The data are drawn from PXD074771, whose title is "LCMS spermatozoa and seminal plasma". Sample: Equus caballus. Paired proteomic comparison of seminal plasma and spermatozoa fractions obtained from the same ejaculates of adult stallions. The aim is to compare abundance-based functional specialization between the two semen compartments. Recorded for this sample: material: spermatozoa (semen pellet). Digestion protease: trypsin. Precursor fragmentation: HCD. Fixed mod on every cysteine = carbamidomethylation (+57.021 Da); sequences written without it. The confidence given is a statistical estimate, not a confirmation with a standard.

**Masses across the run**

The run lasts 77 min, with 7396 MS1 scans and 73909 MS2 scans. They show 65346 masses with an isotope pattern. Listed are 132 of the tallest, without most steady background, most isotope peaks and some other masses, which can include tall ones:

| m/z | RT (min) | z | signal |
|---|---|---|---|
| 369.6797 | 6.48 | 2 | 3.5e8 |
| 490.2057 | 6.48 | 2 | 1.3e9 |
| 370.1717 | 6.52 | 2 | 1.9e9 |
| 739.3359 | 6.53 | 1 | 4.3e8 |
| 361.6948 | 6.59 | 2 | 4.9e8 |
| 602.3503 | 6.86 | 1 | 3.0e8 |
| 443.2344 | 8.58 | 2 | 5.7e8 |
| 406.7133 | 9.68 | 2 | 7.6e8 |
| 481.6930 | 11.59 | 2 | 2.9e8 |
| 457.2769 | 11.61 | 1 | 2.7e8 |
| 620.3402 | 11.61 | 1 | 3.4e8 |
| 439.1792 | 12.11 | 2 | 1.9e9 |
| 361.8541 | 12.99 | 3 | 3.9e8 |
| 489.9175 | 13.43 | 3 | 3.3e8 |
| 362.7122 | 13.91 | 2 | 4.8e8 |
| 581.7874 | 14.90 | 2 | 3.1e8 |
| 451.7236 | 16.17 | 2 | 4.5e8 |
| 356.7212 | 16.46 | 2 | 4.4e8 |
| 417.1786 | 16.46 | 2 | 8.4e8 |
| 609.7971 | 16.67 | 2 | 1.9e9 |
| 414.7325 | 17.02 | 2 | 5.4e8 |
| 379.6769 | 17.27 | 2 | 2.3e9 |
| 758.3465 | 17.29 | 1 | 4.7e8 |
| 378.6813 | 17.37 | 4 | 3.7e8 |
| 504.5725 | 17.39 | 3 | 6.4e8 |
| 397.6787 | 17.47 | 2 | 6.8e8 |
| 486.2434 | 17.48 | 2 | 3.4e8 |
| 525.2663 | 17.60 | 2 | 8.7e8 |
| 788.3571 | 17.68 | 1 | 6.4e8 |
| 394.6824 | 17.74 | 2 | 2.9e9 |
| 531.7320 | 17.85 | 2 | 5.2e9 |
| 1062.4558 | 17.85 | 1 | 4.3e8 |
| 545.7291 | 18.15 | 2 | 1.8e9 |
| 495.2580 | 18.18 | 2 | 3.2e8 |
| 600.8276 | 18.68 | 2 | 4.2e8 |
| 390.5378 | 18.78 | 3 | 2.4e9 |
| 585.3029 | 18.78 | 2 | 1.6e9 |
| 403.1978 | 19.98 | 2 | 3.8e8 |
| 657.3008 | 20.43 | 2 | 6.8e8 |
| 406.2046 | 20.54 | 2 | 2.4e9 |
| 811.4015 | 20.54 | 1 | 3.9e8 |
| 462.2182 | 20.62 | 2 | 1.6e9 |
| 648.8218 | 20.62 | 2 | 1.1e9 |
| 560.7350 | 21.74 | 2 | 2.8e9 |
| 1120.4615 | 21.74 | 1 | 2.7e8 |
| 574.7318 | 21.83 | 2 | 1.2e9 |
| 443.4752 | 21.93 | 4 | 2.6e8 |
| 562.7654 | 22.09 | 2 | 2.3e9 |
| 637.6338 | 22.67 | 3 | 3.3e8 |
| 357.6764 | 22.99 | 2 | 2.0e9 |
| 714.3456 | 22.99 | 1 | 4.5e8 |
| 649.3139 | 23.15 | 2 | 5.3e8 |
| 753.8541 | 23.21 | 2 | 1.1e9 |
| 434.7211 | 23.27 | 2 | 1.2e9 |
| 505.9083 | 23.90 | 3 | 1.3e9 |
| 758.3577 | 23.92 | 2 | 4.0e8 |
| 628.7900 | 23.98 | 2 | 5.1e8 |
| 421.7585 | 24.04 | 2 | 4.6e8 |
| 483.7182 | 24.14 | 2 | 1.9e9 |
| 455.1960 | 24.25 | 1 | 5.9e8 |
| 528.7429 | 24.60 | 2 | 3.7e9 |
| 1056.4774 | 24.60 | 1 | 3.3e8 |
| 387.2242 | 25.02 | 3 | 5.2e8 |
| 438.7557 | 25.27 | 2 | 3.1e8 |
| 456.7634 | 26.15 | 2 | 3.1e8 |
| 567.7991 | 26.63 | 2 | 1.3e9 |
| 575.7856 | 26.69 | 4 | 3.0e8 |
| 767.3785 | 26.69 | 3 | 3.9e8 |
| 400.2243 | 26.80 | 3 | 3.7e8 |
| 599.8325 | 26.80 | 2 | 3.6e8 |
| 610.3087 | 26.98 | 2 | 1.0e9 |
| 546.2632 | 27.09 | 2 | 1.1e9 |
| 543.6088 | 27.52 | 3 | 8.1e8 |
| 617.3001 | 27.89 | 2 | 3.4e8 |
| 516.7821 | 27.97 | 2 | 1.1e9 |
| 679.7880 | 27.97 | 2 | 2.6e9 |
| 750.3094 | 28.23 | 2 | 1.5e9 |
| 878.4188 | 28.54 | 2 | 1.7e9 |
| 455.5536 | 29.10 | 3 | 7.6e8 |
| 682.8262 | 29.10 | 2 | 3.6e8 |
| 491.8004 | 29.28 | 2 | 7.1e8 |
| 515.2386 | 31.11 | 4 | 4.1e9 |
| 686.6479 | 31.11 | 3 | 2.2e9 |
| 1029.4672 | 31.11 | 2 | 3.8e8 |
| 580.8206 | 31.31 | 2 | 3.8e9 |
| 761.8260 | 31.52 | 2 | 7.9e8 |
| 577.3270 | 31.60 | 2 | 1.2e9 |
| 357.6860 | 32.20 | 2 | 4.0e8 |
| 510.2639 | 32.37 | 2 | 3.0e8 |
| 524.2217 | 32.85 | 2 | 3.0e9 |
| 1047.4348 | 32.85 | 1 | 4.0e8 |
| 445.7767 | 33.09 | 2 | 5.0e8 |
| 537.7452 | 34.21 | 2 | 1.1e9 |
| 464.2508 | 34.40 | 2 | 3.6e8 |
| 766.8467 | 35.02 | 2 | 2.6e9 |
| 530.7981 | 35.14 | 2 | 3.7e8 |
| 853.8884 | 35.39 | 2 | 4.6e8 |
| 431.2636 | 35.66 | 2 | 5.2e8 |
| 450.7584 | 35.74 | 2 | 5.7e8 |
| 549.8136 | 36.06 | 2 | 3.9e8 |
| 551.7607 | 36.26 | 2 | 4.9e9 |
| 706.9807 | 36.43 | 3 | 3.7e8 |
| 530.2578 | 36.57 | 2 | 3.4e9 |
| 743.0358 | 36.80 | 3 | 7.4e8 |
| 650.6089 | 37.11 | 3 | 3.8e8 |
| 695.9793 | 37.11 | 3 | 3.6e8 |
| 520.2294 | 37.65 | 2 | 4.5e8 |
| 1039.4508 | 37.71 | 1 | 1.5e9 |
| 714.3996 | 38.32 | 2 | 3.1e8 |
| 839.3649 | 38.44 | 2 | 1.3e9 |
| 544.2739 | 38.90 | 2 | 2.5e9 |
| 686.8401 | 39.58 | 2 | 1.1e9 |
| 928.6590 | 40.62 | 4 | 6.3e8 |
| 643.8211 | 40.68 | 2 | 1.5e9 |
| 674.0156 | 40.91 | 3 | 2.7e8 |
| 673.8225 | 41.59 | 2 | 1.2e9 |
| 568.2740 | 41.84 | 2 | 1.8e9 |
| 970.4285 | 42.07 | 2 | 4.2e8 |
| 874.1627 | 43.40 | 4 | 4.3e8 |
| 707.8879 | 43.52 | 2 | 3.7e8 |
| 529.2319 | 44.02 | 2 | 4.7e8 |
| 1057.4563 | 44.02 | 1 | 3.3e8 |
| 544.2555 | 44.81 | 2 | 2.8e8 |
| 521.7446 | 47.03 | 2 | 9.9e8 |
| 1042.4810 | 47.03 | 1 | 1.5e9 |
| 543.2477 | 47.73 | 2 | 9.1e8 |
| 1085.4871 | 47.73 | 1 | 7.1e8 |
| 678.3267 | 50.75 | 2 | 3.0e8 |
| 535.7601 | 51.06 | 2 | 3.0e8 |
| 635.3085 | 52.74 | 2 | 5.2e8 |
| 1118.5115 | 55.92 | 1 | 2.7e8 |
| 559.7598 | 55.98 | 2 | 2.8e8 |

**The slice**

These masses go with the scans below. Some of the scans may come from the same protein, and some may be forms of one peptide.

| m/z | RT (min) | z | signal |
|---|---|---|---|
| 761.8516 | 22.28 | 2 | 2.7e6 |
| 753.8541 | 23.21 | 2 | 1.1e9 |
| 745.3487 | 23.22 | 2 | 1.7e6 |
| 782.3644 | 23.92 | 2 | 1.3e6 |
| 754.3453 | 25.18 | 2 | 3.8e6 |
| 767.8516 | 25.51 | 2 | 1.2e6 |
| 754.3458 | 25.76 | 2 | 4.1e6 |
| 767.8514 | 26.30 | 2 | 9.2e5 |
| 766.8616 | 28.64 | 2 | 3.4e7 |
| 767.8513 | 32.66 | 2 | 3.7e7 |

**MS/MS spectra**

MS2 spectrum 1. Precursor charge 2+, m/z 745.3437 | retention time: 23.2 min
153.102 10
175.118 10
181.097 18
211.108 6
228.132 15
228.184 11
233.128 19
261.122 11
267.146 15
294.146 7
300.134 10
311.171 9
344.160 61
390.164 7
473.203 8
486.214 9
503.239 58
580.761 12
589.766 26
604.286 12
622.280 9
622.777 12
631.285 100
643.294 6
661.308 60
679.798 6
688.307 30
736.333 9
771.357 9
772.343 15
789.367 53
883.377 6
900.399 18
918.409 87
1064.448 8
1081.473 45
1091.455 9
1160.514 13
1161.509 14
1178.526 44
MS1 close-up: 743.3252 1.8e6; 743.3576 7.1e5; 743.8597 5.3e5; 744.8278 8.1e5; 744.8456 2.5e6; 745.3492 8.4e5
Fragment matches:
m/z 175.118: y1 +R
m/z 503.239: y4 +PCA
m/z 604.286: y5 +T
m/z 661.308: y6 +G
m/z 789.367: y7 +Q
m/z 918.409: y8 +E
m/z 1081.473: y9 +Y
m/z 1178.526: y10 +P
m/z 589.766: y10²⁺
m/z 211.108: b2 +IN(-17.03)
m/z 486.214: y4-NH3
m/z 643.294: y6-H2O
m/z 771.357: y7-H2O
m/z 772.343: y7-NH3
m/z 900.399: y8-H2O
m/z 1064.448: y9-NH3
m/z 1160.514: y10-H2O
m/z 1161.509: y10-NH3
m/z 580.761: y10-H2O²⁺
m/z 631.285: y11-H2O²⁺
m/z 679.798: y12-H2O²⁺
m/z 294.146: b3-H2O
m/z 736.333: p-H2O²⁺
m/z 233.128: int(PY-CO)
m/z 261.122: int(PY)
m/z 390.164: int(PYE)
Putative peptide: IN(-17.03)TPYEQGTPCAR (prob. 0.60); else other (prob. 0.40)

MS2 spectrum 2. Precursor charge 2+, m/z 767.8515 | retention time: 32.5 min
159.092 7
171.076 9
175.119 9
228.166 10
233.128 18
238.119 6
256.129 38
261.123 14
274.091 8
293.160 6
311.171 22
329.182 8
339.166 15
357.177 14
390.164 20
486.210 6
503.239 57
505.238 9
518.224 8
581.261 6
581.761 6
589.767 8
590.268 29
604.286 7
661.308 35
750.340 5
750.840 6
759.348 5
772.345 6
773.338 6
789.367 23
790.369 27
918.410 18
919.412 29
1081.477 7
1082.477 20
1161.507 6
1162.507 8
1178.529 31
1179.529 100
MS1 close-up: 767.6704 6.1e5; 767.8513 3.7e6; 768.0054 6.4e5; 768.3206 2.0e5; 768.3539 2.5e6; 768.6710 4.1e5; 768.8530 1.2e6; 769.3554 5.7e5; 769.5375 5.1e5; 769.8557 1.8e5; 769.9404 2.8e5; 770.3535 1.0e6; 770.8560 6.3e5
Fragment matches:
m/z 175.119: y1 +R
m/z 503.239: y4 +PCA
m/z 604.286: y5 +T
m/z 661.308: y6 +G
m/z 789.367: y7 +Q
m/z 918.410: y8 +E
m/z 1081.477: y9 +Y
m/z 1178.529: y10 +P
m/z 589.767: y10²⁺
m/z 256.129: b2 +(+27.99)-IN
m/z 357.177: b3 +T
m/z 486.210: y4-NH3
m/z 772.345: y7-NH3
m/z 1161.507: y10-NH3
m/z 238.119: b2-H2O
m/z 339.166: b3-H2O
m/z 329.182: a3
m/z 233.128: int(PY-CO)
m/z 261.123: int(PY)
m/z 390.164: int(PYE)
m/z 518.224: int(PYEQ)
m/z 1162.507: y10-NH3 M+1
Putative peptide: (+27.99)-INTPYEQGTPCAR (prob. 0.85); else other (prob. 0.15)

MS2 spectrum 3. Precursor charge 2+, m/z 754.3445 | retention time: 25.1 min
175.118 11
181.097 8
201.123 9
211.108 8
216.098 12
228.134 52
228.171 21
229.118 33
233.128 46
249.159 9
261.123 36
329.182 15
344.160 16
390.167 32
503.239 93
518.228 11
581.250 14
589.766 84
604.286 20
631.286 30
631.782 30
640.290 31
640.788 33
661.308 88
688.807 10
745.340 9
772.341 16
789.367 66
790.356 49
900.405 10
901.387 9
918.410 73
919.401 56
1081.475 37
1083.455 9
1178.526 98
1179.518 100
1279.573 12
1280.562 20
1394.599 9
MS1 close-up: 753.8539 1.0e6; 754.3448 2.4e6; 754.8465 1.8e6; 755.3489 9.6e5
Compared with scan 2, the neutral mass is about 27.01 Da lighter. Shared peaks include that scan's y4, y5, y6, y7, y8, y9, y10 and y10²⁺. Shifted by that mass: that scan's b2 to 229.118.
Fragment matches:
m/z 175.118: y1 +R
m/z 503.239: y4 +PCA
m/z 604.286: y5 +T
m/z 661.308: y6 +G
m/z 789.367: y7 +Q
m/z 918.410: y8 +E
m/z 1081.475: y9 +Y
m/z 1178.526: y10 +P
m/z 589.766: y10²⁺
m/z 1279.573: y11 +T
m/z 640.290: y11²⁺
m/z 1394.599: y12 +N(+0.98)
m/z 229.118: b2 +IN(+0.98)
m/z 772.341: y7-NH3
m/z 900.405: y8-H2O
m/z 901.387: y8-NH3
m/z 581.250: y10-NH3²⁺
m/z 631.286: y11-H2O²⁺
m/z 631.782: y11-NH3²⁺
m/z 211.108: b2-H2O
m/z 201.123: a2
m/z 745.340: p-H2O²⁺
m/z 233.128: int(PY-CO)
m/z 261.123: int(PY)
m/z 390.167: int(PYE)
m/z 518.228: int(PYEQ)
m/z 640.788: y11²⁺ M+1
Putative peptide: IN(+0.98)TPYEQGTPCAR (prob. 0.80); else INTPYEQGTPCAR selected as M+1 (prob. 0.15)

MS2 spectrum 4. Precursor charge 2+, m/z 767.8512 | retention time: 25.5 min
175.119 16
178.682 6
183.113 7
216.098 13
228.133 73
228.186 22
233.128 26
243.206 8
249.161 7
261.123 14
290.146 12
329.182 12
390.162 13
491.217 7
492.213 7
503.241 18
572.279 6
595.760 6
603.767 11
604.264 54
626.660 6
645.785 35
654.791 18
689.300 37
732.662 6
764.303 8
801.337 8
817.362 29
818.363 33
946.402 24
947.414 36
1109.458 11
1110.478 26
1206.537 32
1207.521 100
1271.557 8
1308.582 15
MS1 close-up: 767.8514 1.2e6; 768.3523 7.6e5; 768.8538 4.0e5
Fragment matches:
m/z 175.119: y1 +R
m/z 503.241: y4 +PCA
m/z 689.300: y6 +GT(+27.99)
m/z 817.362: y7 +Q
m/z 946.402: y8 +E
m/z 1109.458: y9 +Y
m/z 1206.537: y10 +P
m/z 603.767: y10²⁺
m/z 228.133: b2 +IN
m/z 329.182: b3 +T
m/z 645.785: y11-NH3²⁺
m/z 572.279: b5-NH3
m/z 1271.557: b11-H2O
m/z 216.098: int(NT)
m/z 233.128: int(PY-CO)
m/z 261.123: int(PY)
m/z 491.217: int(TPYE)
Putative peptide: INTPYEQGT(+27.99)PCAR (prob. 0.90)

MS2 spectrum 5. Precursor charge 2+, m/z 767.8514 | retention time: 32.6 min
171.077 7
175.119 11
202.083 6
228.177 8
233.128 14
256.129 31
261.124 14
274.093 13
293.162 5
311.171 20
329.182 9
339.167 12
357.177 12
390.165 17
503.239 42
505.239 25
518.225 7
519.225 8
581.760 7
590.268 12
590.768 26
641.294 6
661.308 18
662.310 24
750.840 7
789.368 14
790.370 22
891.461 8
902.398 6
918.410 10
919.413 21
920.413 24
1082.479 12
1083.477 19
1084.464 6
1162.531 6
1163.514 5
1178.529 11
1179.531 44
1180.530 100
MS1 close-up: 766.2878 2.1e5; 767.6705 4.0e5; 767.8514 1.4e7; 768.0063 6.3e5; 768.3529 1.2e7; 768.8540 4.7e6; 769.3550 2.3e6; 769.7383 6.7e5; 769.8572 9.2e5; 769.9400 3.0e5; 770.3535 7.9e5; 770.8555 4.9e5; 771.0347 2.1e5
Same precursor as scan 2 and at about the same time. The peaks in common include scan 2's b2, b3, y1, y4, y6, y7, y8 and y10.
Fragment matches:
m/z 175.119: y1 +R
m/z 503.239: y4 +PCA
m/z 661.308: y6 +GT
m/z 789.368: y7 +Q
m/z 918.410: y8 +E
m/z 1178.529: y10 +PY
m/z 256.129: b2 +(+27.99)-IN
m/z 357.177: b3 +T
m/z 339.167: b3-H2O
m/z 329.182: a3
m/z 390.165: int(PYE)
m/z 518.225: int(PYEQ)
Putative peptide: (+27.99)-INTPYEQGTPCAR (prob. 0.85); else other (prob. 0.15)

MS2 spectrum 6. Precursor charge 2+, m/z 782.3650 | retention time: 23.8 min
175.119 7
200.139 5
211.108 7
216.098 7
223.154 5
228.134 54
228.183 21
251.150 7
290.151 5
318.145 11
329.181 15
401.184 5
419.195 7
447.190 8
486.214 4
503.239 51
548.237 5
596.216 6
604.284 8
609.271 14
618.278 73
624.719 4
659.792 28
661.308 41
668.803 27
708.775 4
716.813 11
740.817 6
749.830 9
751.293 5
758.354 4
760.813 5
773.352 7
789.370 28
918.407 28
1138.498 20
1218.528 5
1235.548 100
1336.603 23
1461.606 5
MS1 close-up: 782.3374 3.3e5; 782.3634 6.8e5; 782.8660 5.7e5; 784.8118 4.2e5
Fragment matches: nothing assigned
Putative peptide: no peptide assigned

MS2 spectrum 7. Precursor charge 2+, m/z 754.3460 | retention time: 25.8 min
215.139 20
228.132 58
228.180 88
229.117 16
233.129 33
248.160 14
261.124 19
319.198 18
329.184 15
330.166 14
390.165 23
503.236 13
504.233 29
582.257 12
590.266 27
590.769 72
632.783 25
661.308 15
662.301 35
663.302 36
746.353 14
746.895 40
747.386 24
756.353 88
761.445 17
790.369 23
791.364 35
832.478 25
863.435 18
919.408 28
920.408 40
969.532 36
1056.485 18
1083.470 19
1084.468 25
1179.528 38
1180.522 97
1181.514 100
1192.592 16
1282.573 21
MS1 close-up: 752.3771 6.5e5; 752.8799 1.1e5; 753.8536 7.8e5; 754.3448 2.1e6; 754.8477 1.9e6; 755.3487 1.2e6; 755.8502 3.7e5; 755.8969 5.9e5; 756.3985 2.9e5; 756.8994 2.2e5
Compared with scan 4, this peptide measures about 27.01 Da lighter. Recurring here: that scan's b2, b3 and y4. Moved by the same mass, divided by the ion's charge: that scan's y8 to 919.408, y10 to 1179.528, y10²⁺ to 590.266.
Fragment matches:
m/z 503.236: y4
m/z 661.308: y6 +GT
m/z 919.408: y8 +EQ(+0.98)
m/z 1179.528: y10 +PY
m/z 590.266: y10²⁺
m/z 228.132: b2 +IN
m/z 329.184: b3 +T
Putative peptide: INTPYEQ(+0.98)GTPCAR (prob. 0.65); else other (prob. 0.35)

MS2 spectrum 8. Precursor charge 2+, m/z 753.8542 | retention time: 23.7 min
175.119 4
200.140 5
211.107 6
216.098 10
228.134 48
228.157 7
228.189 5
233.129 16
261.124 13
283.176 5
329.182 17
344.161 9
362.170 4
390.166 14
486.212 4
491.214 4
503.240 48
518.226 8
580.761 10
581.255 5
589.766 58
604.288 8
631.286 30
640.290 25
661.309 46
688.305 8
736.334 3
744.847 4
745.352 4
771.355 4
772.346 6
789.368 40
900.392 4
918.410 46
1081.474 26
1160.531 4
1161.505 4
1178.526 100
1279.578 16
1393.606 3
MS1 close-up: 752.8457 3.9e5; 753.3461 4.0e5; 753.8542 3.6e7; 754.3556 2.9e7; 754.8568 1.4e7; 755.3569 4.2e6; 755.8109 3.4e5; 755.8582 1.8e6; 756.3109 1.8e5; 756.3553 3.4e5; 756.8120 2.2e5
Relative to scan 4, this peptide measures about 27.99 Da lighter. Shared peaks include scan 4's b2, b3, y1 and y4. Moved by the same mass: scan 4's y6 to 661.309, y7 to 789.368, y8 to 918.410, y9 to 1081.474, y10 to 1178.526.
Fragment matches:
m/z 175.119: y1 +R
m/z 503.240: y4 +PCA
m/z 604.288: y5 +T
m/z 661.309: y6 +G
m/z 789.368: y7 +Q
m/z 918.410: y8 +E
m/z 1081.474: y9 +Y
m/z 1178.526: y10 +P
m/z 589.766: y10²⁺
m/z 1279.578: y11 +T
m/z 640.290: y11²⁺
m/z 1393.606: y12 +N
m/z 228.134: b2 +IN
m/z 329.182: b3 +T
m/z 486.212: y4-NH3
m/z 771.355: y7-H2O
m/z 772.346: y7-NH3
m/z 900.392: y8-H2O
m/z 1161.505: y10-NH3
m/z 580.761: y10-H2O²⁺
m/z 581.255: y10-NH3²⁺
m/z 631.286: y11-H2O²⁺
m/z 688.305: y12-H2O²⁺
m/z 211.107: b2-NH3
m/z 200.140: a2
m/z 744.847: p-H2O²⁺
m/z 216.098: int(NT)
m/z 233.129: int(PY-CO)
m/z 261.124: int(PY)
m/z 344.161: int(TPY-H2O)
m/z 362.170: int(TPY)
m/z 390.166: int(PYE)
m/z 491.214: int(TPYE)
m/z 518.226: int(PYEQ)
m/z 745.352: p-H2O²⁺ M+1
Putative peptide: INTPYEQGTPCAR (prob. 0.99)

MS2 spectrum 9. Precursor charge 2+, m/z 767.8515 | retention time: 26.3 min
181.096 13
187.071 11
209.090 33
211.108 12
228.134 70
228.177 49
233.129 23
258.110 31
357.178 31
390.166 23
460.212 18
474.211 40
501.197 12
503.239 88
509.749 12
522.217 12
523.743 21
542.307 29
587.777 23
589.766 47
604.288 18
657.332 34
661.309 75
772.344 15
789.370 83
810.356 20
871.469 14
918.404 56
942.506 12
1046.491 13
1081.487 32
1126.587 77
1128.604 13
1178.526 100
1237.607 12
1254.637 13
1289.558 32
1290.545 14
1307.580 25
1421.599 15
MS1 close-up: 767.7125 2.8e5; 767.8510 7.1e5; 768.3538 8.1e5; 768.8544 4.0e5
The same precursor as scan 2, but 6 min earlier. A modification may sit on another residue here, which would move the fragments between the two sites. The peaks in common include scan 2's y4, y5, y6, y7, y8, y9, y10 and y10²⁺.
Fragment matches:
m/z 503.239: y4
m/z 604.288: y5 +T
m/z 661.309: y6 +G
m/z 789.370: y7 +Q
m/z 918.404: y8 +E
m/z 1081.487: y9 +Y
m/z 1178.526: y10 +P
m/z 589.766: y10²⁺
m/z 1307.580: y11 +T(+27.99)
m/z 1421.599: y12 +N
m/z 228.134: b2 +IN
m/z 357.178: b3 +T(+27.99)
m/z 1289.558: b11
m/z 772.344: y7-NH3
m/z 1290.545: y11-NH3
m/z 211.108: b2-NH3
m/z 258.110: int(EQ)
m/z 390.166: int(T(+27.99)PY)
Putative peptide: INT(+27.99)PYEQGTPCAR (prob. 0.90)

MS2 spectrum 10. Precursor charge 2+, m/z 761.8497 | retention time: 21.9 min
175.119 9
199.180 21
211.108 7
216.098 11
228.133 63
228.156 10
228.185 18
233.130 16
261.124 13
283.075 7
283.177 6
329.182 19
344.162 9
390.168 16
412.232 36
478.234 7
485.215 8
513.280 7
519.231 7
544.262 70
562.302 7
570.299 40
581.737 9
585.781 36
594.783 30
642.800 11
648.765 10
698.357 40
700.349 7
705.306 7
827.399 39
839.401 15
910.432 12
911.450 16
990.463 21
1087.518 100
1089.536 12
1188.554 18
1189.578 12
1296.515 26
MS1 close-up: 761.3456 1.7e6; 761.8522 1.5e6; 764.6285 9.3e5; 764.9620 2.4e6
Fragment matches:
m/z 175.119: y1 +R
m/z 519.231: y4 +P(+15.99)CA
m/z 705.306: y12²⁺
m/z 228.133: b2 +IN
m/z 329.182: b3 +T
m/z 211.108: b2-NH3
Putative peptide: INTPYEQGTP(+15.99)CAR (prob. 0.35); else other (prob. 0.65)

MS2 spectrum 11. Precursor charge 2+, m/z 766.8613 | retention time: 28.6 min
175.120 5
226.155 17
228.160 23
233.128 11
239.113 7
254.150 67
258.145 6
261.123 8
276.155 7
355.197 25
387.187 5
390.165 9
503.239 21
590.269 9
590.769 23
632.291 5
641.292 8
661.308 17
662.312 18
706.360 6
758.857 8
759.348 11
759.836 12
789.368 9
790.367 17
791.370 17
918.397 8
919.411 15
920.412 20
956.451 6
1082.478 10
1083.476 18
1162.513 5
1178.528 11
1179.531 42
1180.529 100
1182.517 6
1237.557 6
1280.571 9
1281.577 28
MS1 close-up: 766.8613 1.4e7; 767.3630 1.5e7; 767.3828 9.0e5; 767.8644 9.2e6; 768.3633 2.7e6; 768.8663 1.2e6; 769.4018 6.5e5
Relative to scan 8, the neutral mass is about 26.01 Da heavier. Recurring here: scan 8's y1, y4, y6, y7 and y10. Moved by the same mass: scan 8's b2 to 254.150, b3 to 355.197.
Fragment matches:
m/z 175.120: y1 +R
m/z 503.239: y4 +PCA
m/z 661.308: y6 +GT
m/z 789.368: y7 +Q
m/z 1178.528: y10 +PYE
m/z 254.150: b2 +(+26.02)-IN
m/z 355.197: b3 +T
m/z 226.155: a2
m/z 390.165: int(PYE)
Putative peptide: (+26.02)-INTPYEQGTPCAR (prob. 0.85); else other (prob. 0.15)

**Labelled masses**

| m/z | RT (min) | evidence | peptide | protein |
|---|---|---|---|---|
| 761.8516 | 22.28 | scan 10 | INTPYEQGTP(+15.99)CAR (only a guess) | CRISP3, if the peptide is right |
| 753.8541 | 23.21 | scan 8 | INTPYEQGTPCAR | CRISP3 |
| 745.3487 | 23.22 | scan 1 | IN(-17.03)TPYEQGTPCAR (uncertain) | CRISP3, if the peptide is right |
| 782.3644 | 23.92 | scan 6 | unknown | - |
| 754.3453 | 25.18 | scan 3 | IN(+0.98)TPYEQGTPCAR (uncertain) | CRISP3 |
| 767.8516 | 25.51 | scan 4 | INTPYEQGT(+27.99)PCAR | CRISP3 |
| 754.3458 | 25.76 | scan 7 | INTPYEQ(+0.98)GTPCAR (uncertain) | CRISP3, if the peptide is right |
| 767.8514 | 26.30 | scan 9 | INT(+27.99)PYEQGTPCAR | CRISP3 |
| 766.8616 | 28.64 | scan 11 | (+26.02)-INTPYEQGTPCAR | CRISP3 |
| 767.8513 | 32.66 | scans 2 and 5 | (+27.99)-INTPYEQGTPCAR | CRISP3 |